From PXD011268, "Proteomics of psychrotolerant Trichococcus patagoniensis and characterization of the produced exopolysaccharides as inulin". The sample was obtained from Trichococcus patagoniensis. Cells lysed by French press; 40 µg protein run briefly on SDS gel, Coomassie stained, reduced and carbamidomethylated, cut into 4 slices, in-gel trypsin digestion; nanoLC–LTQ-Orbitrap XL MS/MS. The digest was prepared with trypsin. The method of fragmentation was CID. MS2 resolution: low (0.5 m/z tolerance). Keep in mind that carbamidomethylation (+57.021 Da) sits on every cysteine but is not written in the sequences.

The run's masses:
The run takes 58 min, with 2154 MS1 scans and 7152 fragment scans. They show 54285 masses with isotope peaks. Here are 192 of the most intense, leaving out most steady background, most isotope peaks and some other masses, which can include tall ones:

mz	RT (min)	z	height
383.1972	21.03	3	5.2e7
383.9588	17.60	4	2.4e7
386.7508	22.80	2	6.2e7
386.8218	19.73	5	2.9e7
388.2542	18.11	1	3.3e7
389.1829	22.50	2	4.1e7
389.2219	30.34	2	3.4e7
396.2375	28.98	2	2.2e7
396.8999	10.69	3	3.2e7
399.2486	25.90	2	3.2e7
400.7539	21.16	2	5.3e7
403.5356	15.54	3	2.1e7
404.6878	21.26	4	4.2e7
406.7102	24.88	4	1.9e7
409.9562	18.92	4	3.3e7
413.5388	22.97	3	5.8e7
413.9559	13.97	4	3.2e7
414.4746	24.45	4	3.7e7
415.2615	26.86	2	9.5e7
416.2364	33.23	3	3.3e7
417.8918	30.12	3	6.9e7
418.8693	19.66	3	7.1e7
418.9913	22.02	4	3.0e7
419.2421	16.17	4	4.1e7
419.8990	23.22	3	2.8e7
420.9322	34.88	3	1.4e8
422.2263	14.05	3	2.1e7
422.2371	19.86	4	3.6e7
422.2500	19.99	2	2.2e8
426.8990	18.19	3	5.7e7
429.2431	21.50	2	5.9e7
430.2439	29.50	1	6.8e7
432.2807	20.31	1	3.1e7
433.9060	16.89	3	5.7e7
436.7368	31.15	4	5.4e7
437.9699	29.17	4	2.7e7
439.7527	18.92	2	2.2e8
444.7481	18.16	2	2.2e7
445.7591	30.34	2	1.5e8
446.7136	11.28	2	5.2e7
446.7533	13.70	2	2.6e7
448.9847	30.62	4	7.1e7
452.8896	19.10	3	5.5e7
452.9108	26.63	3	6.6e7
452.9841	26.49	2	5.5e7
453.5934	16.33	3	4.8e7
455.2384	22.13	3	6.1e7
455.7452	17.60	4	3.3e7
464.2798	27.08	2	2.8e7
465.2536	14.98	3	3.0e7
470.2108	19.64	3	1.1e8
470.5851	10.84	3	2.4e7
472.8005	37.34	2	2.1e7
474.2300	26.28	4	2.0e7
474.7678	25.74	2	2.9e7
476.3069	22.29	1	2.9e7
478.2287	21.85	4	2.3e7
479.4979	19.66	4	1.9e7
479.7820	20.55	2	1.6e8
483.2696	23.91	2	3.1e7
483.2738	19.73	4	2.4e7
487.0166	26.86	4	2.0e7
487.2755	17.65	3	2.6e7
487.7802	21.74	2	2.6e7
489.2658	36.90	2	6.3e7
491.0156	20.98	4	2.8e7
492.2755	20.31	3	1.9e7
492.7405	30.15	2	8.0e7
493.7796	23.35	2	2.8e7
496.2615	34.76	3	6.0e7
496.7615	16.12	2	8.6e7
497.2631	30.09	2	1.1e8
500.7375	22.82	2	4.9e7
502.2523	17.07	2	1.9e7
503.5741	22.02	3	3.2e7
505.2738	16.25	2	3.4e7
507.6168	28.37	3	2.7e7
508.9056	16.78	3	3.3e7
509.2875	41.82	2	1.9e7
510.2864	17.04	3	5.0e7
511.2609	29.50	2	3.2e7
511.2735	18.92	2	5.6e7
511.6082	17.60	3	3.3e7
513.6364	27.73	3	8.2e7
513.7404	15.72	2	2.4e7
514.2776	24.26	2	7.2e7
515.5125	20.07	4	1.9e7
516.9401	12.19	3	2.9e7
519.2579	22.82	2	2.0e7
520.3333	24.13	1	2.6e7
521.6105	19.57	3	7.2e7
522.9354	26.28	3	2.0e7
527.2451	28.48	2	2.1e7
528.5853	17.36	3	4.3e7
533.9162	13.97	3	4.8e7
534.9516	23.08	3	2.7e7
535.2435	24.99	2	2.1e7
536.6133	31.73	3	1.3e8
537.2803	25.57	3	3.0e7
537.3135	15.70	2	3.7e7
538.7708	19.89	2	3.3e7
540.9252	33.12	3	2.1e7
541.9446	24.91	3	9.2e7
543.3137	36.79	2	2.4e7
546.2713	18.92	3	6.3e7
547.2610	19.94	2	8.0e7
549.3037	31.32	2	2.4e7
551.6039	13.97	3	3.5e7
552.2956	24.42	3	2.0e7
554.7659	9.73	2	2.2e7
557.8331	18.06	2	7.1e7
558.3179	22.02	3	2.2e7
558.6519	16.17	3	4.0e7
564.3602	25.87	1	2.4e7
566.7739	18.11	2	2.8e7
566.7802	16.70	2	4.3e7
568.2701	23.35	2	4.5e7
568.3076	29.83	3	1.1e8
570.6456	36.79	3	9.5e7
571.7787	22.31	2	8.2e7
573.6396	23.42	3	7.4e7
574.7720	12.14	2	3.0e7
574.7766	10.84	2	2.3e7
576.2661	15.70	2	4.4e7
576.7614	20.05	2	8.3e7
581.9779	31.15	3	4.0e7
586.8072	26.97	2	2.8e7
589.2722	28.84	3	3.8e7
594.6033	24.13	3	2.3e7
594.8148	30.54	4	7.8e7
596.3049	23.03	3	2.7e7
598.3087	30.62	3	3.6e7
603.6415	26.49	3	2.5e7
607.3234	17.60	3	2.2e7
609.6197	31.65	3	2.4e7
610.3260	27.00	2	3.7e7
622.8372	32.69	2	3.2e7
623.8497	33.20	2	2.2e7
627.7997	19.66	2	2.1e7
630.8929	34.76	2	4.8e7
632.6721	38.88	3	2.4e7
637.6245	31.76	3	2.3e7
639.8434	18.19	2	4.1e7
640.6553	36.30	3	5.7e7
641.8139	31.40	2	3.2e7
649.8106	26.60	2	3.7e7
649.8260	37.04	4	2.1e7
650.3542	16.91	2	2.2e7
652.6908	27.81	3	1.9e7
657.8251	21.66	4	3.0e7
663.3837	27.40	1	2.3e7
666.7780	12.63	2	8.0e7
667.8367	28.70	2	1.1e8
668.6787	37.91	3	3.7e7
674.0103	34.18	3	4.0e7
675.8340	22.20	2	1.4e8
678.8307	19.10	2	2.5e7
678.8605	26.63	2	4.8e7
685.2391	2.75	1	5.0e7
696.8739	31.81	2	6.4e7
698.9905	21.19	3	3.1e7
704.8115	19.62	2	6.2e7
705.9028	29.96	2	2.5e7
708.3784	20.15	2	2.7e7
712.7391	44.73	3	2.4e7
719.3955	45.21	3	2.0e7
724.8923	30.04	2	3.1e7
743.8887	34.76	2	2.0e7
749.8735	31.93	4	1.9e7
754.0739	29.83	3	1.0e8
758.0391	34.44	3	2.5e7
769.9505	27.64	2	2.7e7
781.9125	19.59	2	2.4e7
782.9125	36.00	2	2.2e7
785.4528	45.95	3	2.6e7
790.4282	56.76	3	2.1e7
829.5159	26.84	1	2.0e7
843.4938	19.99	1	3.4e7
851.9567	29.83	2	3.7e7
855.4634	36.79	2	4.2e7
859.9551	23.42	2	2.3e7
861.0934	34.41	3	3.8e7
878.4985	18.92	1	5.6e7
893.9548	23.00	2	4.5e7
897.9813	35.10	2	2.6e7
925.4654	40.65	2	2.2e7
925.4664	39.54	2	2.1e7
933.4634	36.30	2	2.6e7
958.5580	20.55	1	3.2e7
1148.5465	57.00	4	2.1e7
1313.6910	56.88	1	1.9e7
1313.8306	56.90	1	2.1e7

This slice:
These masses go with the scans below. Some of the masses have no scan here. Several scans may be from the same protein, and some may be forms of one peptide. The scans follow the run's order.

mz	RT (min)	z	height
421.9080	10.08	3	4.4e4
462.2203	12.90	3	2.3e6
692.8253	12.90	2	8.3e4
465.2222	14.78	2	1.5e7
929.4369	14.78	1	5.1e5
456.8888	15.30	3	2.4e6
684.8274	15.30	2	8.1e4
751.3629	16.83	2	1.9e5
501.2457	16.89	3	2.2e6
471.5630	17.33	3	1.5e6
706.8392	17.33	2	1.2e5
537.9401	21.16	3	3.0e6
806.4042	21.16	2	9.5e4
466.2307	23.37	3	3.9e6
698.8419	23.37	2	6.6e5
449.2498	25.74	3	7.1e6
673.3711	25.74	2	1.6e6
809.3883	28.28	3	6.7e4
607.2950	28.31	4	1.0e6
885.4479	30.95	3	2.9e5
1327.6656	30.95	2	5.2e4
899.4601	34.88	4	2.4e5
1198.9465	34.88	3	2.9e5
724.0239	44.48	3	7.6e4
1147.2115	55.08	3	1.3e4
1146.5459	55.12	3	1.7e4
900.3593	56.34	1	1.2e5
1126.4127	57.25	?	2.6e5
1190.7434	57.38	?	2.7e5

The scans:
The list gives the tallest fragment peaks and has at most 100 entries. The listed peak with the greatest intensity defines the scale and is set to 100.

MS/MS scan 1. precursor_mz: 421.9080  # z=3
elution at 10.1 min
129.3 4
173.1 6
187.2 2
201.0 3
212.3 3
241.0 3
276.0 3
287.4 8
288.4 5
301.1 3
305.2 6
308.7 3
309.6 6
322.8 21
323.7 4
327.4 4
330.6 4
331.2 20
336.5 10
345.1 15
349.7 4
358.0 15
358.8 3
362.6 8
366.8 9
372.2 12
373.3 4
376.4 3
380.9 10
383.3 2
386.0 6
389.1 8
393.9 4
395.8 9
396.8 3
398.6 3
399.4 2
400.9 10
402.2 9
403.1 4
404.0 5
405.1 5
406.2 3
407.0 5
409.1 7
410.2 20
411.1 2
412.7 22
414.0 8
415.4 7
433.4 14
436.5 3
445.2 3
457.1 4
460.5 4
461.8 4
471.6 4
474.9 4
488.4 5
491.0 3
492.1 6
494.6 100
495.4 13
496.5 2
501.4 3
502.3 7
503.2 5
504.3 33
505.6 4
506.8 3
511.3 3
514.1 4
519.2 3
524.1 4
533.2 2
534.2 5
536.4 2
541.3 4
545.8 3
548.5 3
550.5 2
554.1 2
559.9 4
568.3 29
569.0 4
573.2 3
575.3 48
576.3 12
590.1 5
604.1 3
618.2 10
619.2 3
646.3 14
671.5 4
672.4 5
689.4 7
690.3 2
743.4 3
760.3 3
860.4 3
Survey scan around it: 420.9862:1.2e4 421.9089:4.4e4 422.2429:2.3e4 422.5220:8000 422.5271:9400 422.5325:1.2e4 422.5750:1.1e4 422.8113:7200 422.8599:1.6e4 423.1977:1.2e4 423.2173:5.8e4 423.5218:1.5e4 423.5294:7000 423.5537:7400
Assignments: y10(2+) 494.6 | y6 575.3 | y5 504.3 | y11(2+) 568.3 | b6(2+) 345.1 | y7 646.3 | y4 433.4 | y6 M+1 576.3 | b7(2+) 380.9 | b5 618.2 | b6 689.4 | y3 305.2 | y9 860.4 | b5 M+1 619.2 | b4 519.2 | b6 M+1 690.3
Putative peptide: KFKDVAAAQGTK
Chance of being right: 0.99

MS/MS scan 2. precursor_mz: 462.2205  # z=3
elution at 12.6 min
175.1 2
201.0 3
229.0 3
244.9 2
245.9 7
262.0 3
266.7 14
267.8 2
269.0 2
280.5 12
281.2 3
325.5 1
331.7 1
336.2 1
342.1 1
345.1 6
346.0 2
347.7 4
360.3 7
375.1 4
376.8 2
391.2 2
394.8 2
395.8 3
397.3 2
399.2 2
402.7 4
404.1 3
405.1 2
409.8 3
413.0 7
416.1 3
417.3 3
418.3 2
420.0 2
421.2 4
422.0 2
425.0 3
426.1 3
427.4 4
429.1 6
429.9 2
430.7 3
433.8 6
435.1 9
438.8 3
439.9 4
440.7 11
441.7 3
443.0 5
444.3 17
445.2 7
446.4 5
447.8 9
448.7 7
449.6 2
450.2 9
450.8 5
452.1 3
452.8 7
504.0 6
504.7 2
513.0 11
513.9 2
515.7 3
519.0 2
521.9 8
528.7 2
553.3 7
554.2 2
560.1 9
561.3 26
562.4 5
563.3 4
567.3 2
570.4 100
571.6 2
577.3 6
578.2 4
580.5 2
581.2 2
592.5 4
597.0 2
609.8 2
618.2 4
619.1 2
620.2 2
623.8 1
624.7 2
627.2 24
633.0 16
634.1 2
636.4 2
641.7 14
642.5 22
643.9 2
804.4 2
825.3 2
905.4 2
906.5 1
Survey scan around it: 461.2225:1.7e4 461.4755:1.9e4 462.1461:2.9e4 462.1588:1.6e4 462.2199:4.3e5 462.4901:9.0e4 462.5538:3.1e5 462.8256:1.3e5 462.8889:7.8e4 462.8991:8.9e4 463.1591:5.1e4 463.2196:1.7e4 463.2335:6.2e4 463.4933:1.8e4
Assignments: y10(2+) 570.4 | y10-H2O(2+) 561.3 | y11(2+) 627.2 | y8-H2O(2+) or y4-NH3 444.3 | y5(2+) 280.5 | b9(2+) or y9-H2O(2+) 513.0 | y5 560.1 | y9(2+) 521.9 | b2 245.9 | y8 905.4 | y8 M+1 906.5
Putative peptide: MNPHTPM[Oxidation]VTGQR
Chance of being right: 0.99

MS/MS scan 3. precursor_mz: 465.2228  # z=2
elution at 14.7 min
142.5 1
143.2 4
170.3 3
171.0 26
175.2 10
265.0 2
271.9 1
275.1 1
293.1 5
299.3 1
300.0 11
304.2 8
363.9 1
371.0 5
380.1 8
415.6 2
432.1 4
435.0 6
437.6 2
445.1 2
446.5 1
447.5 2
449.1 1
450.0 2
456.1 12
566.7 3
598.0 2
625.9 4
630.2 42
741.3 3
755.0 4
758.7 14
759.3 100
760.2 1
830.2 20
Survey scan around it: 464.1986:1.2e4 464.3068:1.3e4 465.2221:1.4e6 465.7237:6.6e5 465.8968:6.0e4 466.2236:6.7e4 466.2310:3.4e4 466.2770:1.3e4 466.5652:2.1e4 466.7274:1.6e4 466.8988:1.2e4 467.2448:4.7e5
Assignments: y5 759.3 | y4 630.2 | b2 171.0 | y6 830.2 | precursor-H2O(2+) 456.1 | b3 300.0 | y1 175.2 | y2 304.2 | y5(2+) 380.1 | a2 143.2 | y5-H2O 741.3 | y6(2+) 415.6 | b4-H2O 445.1 | y5 M+1 760.2
Putative peptide: VAEYYER
Chance of being right: 0.99

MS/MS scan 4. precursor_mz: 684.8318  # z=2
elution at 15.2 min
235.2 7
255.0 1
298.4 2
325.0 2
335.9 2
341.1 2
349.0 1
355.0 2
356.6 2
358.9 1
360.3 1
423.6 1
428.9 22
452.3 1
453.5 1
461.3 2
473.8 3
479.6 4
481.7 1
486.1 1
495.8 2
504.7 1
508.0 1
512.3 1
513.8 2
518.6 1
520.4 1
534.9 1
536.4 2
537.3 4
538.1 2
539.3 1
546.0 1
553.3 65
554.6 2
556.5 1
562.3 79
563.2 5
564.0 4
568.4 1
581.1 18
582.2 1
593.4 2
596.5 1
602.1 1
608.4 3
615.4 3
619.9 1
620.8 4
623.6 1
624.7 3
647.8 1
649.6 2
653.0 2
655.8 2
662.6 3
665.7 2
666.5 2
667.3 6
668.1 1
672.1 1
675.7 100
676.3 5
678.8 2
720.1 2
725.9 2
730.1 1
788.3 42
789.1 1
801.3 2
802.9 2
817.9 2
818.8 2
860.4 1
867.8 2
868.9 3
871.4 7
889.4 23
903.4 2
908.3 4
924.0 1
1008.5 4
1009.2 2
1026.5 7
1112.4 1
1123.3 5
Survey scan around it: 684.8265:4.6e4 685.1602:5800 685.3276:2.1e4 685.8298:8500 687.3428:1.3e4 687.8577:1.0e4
Compared with scan 2, the neutral mass is about 15.99 Da lighter. Shifted by that mass, divided by the ion's charge: that scan's y8 to 889.4, y9(2+) to 513.8, y10(2+) to 562.3.
Assignments: precursor-H2O(2+) 675.7 | y10(2+) 562.3 | y10-H2O(2+) 553.3 | y7 788.3 | y8 889.4 | b5 581.1 | y8-H2O 871.4 | y9 1026.5 | y10 1123.3 | b8 908.3 | y9-H2O 1008.5 | y9(2+) 513.8 | b5 M+1 582.2
Putative peptide: MNPHTPMVTGQR
Chance of being right: 0.99

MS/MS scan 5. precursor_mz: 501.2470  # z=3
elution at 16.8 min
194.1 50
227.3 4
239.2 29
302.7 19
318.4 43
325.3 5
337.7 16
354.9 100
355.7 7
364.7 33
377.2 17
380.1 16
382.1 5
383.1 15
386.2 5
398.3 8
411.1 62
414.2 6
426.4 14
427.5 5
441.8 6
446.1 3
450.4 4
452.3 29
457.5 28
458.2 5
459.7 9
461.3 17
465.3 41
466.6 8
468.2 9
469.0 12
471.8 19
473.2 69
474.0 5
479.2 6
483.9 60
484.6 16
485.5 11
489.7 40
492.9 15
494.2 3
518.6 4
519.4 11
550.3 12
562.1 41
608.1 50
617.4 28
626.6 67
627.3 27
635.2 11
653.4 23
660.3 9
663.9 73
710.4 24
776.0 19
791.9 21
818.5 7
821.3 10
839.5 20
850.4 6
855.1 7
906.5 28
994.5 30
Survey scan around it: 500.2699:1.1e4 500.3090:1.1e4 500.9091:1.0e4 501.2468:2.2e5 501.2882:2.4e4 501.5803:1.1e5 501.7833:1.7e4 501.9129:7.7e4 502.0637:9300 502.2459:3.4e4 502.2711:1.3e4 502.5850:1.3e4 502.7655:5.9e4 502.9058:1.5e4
Assignments: y12(2+) 626.6 | y4 465.3 | y11(2+) 562.1 | b9 906.5 | y12-H2O(2+) 617.4 | y7 710.4 | y6 653.4 | y8 839.5 | b13(3+) 471.8 | b10(2+) 519.4 | y2 227.3
Putative peptide: LHEIVAEGGMTHHA
Chance of being right: 0.99

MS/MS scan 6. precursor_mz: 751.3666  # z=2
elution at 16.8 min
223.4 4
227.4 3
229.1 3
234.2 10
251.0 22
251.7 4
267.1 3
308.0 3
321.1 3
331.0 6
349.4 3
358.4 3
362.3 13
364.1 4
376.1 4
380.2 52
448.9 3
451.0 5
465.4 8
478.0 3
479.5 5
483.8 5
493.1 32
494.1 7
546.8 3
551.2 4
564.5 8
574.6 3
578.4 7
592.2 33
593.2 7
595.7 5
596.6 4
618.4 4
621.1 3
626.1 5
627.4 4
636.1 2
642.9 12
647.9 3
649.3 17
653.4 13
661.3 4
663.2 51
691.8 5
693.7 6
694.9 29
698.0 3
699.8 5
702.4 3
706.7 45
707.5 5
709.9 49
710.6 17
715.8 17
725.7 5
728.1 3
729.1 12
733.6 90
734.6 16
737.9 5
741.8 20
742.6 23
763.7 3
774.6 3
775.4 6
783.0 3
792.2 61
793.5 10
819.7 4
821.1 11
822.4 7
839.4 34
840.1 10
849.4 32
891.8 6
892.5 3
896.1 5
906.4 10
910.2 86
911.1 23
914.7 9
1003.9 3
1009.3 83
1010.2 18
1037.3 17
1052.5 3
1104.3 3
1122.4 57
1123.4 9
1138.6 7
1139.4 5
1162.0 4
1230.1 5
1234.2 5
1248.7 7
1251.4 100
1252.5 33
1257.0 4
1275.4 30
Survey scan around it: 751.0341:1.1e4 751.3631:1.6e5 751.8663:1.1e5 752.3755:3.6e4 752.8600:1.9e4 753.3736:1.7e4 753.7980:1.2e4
Assignments: y12 1251.4 | y9 910.2 | y10 1009.3 | b7 792.2 | y11 1122.4 | b3 380.2 | b6 663.2 | b13(2+) 706.7 | y8 839.4 | y12 M+1 1252.5 | b5 592.2 | b4 493.1 | b8 849.4 | b12 1275.4 | y13(2+) 694.9 | y9 M+1 911.1 | b2 251.0 | y10 M+1 1010.2 | b10 1037.3 | b9 906.4 | y11 M+1 1123.4 | b5 M+1 593.2 | b4 M+1 494.1 | y3 364.1 | y11-H2O 1104.3
Putative peptide: LHEIVAEGGMTHHA
Chance of being right: 0.99

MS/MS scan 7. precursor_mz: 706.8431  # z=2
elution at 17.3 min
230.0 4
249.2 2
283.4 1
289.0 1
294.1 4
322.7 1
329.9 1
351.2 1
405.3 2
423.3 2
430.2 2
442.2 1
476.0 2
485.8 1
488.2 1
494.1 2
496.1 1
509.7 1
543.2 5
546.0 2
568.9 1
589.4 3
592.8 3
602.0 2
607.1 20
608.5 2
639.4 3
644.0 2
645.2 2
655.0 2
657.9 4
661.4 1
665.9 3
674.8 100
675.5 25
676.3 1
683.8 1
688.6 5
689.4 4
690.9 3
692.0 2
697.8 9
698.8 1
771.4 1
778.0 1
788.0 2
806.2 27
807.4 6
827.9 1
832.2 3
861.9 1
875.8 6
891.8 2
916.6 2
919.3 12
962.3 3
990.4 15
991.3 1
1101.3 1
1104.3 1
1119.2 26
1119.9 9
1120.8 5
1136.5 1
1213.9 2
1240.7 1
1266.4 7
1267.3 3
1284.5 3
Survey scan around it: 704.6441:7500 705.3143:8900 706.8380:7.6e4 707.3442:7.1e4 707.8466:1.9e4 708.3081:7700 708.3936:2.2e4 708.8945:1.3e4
Assignments: b6 806.2 | b9 or y9-NH3 1119.2 | y5 607.1 | b8 990.4 | b7 919.3 | precursor-H2O(2+) 697.8 | b10 1266.4 | b6 M+1 807.4 | y2 294.1 | b10 M+1 1267.3 | y3 423.3 | b8 M+1 991.3
Putative peptide: YIREEDLAEM[Oxidation]K
Chance of being right: 0.99

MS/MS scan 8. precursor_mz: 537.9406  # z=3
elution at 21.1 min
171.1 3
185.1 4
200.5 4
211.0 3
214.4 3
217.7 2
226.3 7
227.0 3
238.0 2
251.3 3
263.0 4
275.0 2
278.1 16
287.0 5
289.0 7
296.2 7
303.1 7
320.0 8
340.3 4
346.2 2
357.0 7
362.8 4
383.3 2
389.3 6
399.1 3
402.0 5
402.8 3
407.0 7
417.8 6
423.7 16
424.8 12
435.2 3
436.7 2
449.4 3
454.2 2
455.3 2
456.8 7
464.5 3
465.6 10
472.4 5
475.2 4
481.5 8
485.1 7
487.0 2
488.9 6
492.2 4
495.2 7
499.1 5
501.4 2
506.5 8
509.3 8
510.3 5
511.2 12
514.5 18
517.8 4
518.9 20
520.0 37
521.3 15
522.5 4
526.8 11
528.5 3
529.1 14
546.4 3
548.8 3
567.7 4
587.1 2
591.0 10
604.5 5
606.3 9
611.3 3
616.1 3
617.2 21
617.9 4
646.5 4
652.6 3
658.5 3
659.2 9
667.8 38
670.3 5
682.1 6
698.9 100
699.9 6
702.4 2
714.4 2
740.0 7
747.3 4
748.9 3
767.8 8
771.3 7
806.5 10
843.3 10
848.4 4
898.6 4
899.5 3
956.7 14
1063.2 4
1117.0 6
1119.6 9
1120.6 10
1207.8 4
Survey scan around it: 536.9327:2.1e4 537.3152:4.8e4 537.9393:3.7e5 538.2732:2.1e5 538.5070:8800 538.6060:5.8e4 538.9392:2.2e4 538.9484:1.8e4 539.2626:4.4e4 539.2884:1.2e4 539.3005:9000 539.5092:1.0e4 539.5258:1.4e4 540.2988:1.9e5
Assignments: y11(2+) 698.9 | b11(2+) 667.8 | y10(2+) 617.2 | y2 278.1 | b8(2+) 511.2 | y9 1120.6 | y5 591.0 | b11-H2O(2+) or b11-NH3(2+) 659.2 | y12(3+) 509.3 | y3 407.0 | b4 492.2
Putative peptide: SKYIREEDLAEMK
Chance of being right: 0.99

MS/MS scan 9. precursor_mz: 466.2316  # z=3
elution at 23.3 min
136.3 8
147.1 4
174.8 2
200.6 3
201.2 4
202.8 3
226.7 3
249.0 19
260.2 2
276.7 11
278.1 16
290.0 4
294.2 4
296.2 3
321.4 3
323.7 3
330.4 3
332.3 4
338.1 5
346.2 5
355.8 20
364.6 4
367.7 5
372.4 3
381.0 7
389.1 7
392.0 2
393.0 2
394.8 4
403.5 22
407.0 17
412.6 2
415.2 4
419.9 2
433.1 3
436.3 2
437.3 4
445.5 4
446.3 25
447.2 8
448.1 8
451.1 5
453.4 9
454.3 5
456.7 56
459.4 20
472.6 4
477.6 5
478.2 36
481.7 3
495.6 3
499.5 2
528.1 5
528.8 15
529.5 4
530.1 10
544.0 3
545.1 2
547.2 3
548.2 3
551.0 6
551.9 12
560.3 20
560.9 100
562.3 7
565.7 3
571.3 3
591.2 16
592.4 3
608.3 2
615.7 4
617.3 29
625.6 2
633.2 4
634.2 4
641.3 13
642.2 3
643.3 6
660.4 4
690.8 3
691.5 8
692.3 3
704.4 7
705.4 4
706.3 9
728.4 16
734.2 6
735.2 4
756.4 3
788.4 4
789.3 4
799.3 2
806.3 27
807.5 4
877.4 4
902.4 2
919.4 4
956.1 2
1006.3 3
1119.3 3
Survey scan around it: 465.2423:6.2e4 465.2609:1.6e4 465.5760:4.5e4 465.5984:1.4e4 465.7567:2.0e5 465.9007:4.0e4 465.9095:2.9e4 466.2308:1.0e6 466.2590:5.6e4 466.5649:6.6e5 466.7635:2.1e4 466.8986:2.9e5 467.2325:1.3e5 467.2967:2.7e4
Against scan 7, the neutral mass is about 16.00 Da lighter. Shared peaks include that scan's b6 and b7. Moved by the same mass: that scan's y2 to 278.1, y3 to 407.0, y5 to 591.2.
Assignments: y9(2+) 560.9 | y4 478.2 | b6 806.3 | b6(2+) 403.5 | b9(2+) 560.3 | a2 249.0 | y3 407.0 | y2 278.1 | y5 591.2 | y6 706.3 | b4 562.3 | b7 919.4 | y1 147.1 | b9 1119.3 | b3 433.1 | y5 M+1 592.4
Putative peptide: YIREEDLAEMK
Chance of being right: 0.99

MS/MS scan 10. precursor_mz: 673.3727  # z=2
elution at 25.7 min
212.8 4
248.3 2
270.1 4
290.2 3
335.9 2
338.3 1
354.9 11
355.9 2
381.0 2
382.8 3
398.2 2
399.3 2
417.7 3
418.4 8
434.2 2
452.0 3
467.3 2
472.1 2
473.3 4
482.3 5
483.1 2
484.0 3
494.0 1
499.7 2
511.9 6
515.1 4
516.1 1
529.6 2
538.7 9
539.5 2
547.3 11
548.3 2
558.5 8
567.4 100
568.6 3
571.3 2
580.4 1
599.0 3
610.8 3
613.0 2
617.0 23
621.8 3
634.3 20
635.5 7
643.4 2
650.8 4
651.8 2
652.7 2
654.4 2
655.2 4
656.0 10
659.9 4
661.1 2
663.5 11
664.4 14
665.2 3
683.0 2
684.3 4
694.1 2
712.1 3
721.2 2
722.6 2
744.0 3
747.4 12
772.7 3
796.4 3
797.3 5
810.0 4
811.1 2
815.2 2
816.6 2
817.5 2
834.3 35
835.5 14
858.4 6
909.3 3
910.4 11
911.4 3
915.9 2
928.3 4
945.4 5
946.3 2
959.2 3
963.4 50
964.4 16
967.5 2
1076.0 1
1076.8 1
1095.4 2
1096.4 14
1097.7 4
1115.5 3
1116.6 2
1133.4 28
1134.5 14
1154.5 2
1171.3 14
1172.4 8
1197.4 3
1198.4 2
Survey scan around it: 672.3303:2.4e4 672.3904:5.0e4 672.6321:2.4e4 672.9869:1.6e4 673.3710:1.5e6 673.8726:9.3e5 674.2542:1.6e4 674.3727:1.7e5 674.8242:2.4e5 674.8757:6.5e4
Assignments: y10(2+) 567.4 | y8 963.4 | y7 834.3 | y10 1133.4 | y11(2+) 617.0 | y5 634.3 | y8 M+1 964.4 | y7 M+1 835.5 | b11 1171.3 | precursor-H2O(2+) 664.4 | y10 M+1 1134.5 | y6 747.4 | y4 547.3 | b9-H2O 910.4 | y9(2+) 538.7 | y10-H2O(2+) 558.5 | y3 418.4 | b11 M+1 1172.4 | y5 M+1 635.5 | y8-H2O 945.4 | b3 270.1 | y10-H2O 1115.5 | b9-H2O M+1 911.4 | y2 290.2 | y4 M+1 548.3
Putative peptide: LVGIESLSEKDR
Chance of being right: 0.99

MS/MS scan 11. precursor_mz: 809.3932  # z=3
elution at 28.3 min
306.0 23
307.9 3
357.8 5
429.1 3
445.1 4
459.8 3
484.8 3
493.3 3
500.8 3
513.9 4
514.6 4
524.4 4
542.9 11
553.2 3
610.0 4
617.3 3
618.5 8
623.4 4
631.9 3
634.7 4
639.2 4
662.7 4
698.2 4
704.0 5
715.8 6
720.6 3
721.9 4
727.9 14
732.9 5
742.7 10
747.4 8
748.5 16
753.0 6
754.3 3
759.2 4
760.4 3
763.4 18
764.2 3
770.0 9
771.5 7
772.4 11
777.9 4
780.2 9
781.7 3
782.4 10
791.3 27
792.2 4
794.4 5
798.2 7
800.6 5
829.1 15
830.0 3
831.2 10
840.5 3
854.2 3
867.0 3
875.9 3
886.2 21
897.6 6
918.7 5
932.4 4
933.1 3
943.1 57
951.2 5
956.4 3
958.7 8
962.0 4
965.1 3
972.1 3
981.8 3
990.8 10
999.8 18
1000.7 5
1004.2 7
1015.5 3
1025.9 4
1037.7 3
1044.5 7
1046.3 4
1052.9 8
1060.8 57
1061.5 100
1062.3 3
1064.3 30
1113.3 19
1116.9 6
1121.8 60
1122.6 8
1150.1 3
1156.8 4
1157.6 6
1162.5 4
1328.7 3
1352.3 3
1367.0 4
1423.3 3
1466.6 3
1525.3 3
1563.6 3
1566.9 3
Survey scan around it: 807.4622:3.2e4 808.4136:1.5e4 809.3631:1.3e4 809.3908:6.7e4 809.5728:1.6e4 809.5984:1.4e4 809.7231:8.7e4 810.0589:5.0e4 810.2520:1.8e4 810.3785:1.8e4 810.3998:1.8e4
Assignments: b21(2+) 1061.5 | y21(2+) 1121.8 | y18(2+) 943.1 | y20(2+) 1064.3 | y2 306.0 | y17(2+) 886.2 | y15(2+) 763.4 | y19(2+) 999.8 | y16(2+) 829.1 | y14(2+) 727.9 | y19-H2O(2+) or y19-NH3(2+) 990.8 | b16-H2O(2+) 831.2 | b7 770.0 | y7 747.4 | b6-NH3 639.2 | b16(2+) 840.5 | b4 429.1
Putative peptide: IADEINNMAAQAHDGKLAAADMR
Chance of being right: 0.99

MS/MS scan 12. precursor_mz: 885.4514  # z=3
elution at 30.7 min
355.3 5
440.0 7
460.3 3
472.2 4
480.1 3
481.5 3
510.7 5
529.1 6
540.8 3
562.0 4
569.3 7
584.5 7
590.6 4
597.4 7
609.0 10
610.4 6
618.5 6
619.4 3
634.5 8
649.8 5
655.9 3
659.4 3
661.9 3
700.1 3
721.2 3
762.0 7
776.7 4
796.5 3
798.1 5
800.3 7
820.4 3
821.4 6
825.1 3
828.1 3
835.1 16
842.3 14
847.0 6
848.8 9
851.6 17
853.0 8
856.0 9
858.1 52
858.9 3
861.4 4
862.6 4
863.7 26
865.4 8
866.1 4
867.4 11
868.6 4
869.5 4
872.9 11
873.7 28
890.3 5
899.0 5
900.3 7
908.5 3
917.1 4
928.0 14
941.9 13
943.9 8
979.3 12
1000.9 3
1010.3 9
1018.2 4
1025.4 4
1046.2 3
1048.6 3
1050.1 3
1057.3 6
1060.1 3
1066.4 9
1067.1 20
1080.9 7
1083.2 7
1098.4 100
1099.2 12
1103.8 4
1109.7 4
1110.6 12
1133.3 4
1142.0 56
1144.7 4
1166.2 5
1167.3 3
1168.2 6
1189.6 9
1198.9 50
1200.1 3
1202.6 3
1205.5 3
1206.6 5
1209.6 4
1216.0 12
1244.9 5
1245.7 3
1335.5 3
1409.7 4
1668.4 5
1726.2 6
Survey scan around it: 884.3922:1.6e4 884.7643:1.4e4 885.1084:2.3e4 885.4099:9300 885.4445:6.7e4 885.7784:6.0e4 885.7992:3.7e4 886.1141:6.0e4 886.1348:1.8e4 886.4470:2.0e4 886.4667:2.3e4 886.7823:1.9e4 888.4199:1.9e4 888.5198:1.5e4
Assignments: b19(2+) 863.7 | y16(2+) 835.1 | y18(2+) 928.0 | b9 800.3 | b16 1409.7 | y10 1144.7 | y11 1245.7 | y21(2+) 1048.6
Putative peptide: EGSITAIGAVSPPGGDTSEPVTQNTLR
Chance of being right: 0.90

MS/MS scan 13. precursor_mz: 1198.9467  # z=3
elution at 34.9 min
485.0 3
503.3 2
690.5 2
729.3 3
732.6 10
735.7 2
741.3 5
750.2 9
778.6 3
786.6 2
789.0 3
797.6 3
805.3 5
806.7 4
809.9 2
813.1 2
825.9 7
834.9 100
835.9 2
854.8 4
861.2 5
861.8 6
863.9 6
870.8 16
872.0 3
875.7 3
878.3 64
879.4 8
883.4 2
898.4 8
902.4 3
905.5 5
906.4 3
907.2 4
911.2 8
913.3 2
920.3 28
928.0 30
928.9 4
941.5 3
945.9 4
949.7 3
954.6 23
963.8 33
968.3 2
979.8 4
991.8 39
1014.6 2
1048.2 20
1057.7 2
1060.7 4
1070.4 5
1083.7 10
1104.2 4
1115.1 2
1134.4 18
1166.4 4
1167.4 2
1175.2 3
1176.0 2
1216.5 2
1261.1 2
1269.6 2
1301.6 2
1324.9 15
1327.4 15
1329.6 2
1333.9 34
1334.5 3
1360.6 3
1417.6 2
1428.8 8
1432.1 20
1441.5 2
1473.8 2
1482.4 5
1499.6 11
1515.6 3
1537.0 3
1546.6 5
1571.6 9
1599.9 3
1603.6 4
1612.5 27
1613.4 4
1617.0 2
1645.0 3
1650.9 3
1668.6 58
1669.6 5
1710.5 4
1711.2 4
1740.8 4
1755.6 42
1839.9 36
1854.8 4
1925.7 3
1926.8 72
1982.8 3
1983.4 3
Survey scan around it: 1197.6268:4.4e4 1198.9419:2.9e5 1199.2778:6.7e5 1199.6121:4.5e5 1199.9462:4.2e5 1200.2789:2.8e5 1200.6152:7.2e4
Compared with scan 12, the neutral mass is about 940.49 Da heavier. The peaks in common include that scan's y16(2+), y18(2+) and y21(2+). Shifted by that mass, divided by the ion's charge: that scan's b9 to 1740.8 (b18 here), b19(2+) to 1333.9 (b28(2+) here).
Assignments: y16(2+) 834.9 | b20 1926.8 | y17(2+) 878.3 | y16 1668.6 | y17 1755.6 | y20(2+) 991.8 | b19 1839.9 | b28(2+) 1333.9 | b20(2+) or y19(2+) 963.8 | y18(2+) 928.0 | b19(2+) 920.3 | b16 1612.5 | b30(2+) 1432.1 | y21(2+) 1048.2 | y23(2+) 1134.4 | b18(2+) 870.8 | b28-H2O(2+) 1324.9 | b13 or y27(2+) 1327.4 | b15 1499.6 | y22(2+) 1083.7 | b15(2+) 750.2 | y15 1571.6 | b14 1428.8 | b32(2+) 1546.6 | b10 1070.4 | b18 1740.8 | b16 M+1 1613.4 | b33(2+) 1603.6 | y18 1854.8 | y32(2+) 1599.9 | y19 1925.7 | y20 1982.8 | y4-H2O 485.0 | y12 1360.6 | y13 1417.6
Putative peptide: VLALGSEDREGSITAIGAVSPPGGDTSEPVTQNTLR
Chance of being right: 0.99

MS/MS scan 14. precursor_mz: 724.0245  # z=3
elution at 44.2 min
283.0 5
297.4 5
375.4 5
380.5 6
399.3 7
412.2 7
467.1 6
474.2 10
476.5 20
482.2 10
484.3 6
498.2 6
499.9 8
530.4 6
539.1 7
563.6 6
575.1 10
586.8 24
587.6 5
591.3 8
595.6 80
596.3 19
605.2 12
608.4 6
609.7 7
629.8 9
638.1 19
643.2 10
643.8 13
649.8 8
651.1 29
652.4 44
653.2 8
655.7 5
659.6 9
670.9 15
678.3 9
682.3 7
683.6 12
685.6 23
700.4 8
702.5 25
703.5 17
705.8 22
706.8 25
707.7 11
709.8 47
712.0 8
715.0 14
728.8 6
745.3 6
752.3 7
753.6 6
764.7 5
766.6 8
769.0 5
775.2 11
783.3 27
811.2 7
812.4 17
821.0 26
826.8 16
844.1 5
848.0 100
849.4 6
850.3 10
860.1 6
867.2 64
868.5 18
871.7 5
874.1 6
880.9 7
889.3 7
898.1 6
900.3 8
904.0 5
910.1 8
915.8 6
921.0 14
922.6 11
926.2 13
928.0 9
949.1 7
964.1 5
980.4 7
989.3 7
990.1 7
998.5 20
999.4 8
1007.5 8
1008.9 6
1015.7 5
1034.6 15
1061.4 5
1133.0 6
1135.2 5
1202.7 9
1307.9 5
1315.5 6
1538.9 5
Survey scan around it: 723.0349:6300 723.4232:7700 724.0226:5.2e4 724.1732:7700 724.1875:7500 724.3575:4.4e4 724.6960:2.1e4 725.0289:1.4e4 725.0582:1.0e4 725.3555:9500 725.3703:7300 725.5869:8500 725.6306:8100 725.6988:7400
Assignments: b14(2+) 848.0 | b10(2+) 595.6 | y7 867.2 | b12(2+) 709.8 | b11(2+) 652.4 | b13(2+) 783.3 | b6 702.5 | y4 476.5 | b17(2+) 998.5 | y5 605.2 | y11(2+) 678.3 | b4 484.3 | y3 375.4 | y14(2+) 844.1
Putative peptide: NKQLAM[Oxidation]LDM[Oxidation]ILDFETEAR
Chance of being right: 0.99

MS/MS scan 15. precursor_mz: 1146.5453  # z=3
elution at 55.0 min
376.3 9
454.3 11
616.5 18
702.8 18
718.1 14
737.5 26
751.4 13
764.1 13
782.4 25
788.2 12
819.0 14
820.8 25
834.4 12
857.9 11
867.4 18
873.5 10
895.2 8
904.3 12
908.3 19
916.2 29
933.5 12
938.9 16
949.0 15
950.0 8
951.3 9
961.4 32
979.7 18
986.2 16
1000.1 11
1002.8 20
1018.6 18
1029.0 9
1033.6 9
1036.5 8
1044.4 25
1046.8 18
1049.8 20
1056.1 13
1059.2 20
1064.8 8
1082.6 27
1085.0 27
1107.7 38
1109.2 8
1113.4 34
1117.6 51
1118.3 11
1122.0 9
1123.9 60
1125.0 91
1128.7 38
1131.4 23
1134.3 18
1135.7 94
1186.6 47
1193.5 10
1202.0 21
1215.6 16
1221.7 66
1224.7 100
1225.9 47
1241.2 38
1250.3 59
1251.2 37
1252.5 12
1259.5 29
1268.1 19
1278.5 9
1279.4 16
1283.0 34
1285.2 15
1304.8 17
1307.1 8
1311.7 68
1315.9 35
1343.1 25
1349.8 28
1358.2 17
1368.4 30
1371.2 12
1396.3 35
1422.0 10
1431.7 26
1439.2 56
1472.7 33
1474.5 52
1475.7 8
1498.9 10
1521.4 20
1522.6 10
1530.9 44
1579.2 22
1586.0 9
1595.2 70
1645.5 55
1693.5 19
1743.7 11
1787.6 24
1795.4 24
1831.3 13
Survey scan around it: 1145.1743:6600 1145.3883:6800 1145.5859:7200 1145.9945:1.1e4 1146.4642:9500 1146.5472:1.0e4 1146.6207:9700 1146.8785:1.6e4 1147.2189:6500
Assignments: b27(2+) 1595.2 | b24(2+) 1439.2 | b28(2+) 1645.5 | b25(2+) 1474.5 | b9-NH3 or b19-H2O(2+) 1113.4 | b7 916.2 | y12 1349.8 | b18-H2O(2+) 1085.0 | b17(2+) 1044.4 | b14 1743.7 | y10 1193.5 | y18(2+) 1029.0 | y3 376.3 | y9 1064.8
Putative peptide: HFPSM[Oxidation]NWLTSYSLYNTEVGEYLNNALQTK via the M+1 peak
Chance of being right: 0.95

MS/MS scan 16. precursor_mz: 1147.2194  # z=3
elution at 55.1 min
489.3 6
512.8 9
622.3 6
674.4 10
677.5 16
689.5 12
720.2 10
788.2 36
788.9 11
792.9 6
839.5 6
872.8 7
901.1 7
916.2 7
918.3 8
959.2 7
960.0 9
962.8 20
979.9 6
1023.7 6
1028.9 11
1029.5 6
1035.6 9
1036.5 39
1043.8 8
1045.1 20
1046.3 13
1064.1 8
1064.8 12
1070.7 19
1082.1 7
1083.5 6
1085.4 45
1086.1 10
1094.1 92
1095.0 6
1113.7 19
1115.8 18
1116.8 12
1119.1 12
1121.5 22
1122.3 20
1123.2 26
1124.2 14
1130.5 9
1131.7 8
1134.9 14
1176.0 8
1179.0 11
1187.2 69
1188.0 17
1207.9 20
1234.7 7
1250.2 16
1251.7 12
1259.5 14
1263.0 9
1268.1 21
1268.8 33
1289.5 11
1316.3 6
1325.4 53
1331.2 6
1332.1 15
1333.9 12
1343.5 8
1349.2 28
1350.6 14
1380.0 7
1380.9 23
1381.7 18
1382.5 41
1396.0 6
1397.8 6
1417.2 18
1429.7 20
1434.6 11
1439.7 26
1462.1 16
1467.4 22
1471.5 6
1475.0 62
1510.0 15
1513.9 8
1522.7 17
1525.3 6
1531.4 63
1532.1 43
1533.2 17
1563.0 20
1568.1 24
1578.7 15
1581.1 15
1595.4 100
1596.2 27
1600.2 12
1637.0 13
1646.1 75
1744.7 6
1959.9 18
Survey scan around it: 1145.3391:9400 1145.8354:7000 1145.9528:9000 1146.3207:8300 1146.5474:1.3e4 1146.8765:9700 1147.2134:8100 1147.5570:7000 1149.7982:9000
Assignments: b27(2+) 1595.4 | b18(2+) 1094.1 | b28(2+) 1646.1 | b20(2+) 1187.2 | b26(2+) 1531.4 | b25(2+) 1475.0 | b22(2+) 1325.4 | b18-H2O(2+) or b18-NH3(2+) 1085.4 | b23(2+) 1382.5 | y7 788.2 | b21(2+) 1268.8 | b12 1467.4 | y11 1250.2 | b21-H2O(2+) 1259.5 | y18(2+) 1028.9 | y6 674.4 | b9 1130.5 | b9 M+1 1131.7 | b7 916.2 | b16(2+) 979.9 | y4 489.3
Putative peptide: HFPSM[Oxidation]NWLTSYSLYNTEVGEYLNNALQTK via the M+3 peak
Chance of being right: 0.55
Other possibilities: HFPSM[Oxidation]NWLTSYSLYN[Deamidated]TEVGEYLNNALQTK via the M+2 peak [0.30]; HFPSM[Oxidation]N[Deamidated]WLTSYSLYNTEVGEYLNNALQTK via the M+2 peak [0.05]

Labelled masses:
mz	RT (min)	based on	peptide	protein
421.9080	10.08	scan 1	KFKDVAAAQGTK	Dihydrolipoamide acetyltransferase component of pyruvate dehydrogenase complex (A0A2T5IRD0)
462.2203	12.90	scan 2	MNPHTPM[Oxidation]VTGQR	atpA
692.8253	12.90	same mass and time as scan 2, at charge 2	MNPHTPM[Oxidation]VTGQR	atpA
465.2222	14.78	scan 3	VAEYYER	atpA
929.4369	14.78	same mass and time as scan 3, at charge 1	VAEYYER	atpA
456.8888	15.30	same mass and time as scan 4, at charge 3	MNPHTPMVTGQR	atpA
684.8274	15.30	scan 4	MNPHTPMVTGQR	atpA
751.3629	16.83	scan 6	LHEIVAEGGMTHHA	atpA
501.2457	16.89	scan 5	LHEIVAEGGMTHHA	atpA
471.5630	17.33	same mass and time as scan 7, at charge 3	YIREEDLAEM[Oxidation]K	atpA
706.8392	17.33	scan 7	YIREEDLAEM[Oxidation]K	atpA
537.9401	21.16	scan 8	SKYIREEDLAEMK	atpA
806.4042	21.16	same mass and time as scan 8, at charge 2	SKYIREEDLAEMK	atpA
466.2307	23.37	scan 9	YIREEDLAEMK	atpA
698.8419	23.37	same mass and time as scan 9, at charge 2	YIREEDLAEMK	atpA
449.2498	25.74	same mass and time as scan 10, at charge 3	LVGIESLSEKDR	atpA
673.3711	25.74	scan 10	LVGIESLSEKDR	atpA
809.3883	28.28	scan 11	IADEINNMAAQAHDGKLAAADMR	Dihydrolipoamide acetyltransferase component of pyruvate dehydrogenase complex (A0A2T5IRD0)
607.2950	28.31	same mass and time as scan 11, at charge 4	IADEINNMAAQAHDGKLAAADMR	Dihydrolipoamide acetyltransferase component of pyruvate dehydrogenase complex (A0A2T5IRD0)
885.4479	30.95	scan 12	EGSITAIGAVSPPGGDTSEPVTQNTLR	atpA
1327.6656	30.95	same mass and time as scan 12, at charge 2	EGSITAIGAVSPPGGDTSEPVTQNTLR	atpA
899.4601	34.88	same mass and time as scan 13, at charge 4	VLALGSEDREGSITAIGAVSPPGGDTSEPVTQNTLR	atpA
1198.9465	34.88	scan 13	VLALGSEDREGSITAIGAVSPPGGDTSEPVTQNTLR	atpA
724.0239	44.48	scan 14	NKQLAM[Oxidation]LDM[Oxidation]ILDFETEAR	atpA
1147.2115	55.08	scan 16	HFPSM[Oxidation]NWLTSYSLYNTEVGEYLNNALQTK via the M+3 peak (uncertain)	atpA
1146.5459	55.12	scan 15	HFPSM[Oxidation]NWLTSYSLYNTEVGEYLNNALQTK via the M+1 peak	atpA
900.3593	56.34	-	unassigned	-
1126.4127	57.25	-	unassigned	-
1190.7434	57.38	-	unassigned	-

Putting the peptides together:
- Scans 1 and 11: 2 peptides of Dihydrolipoamide acetyltransferase component of pyruvate dehydrogenase complex (C8U37_101219, A0A2T5IRD0). These scans cover residues 359-370 and 436-458 of its 547 residues.
- Scans 2, 3, 4, 5, 6, 7, 8, 9, 10, 12, 13, 14, 15 and 16: 10 peptides of V-type ATP synthase alpha chain (atpA, A0A2T5IRF4). These scans cover residues 203-214, 362-368, 372-407, 424-452, 476-487, 516-533, 559-571 and 581-594 of its 594 residues.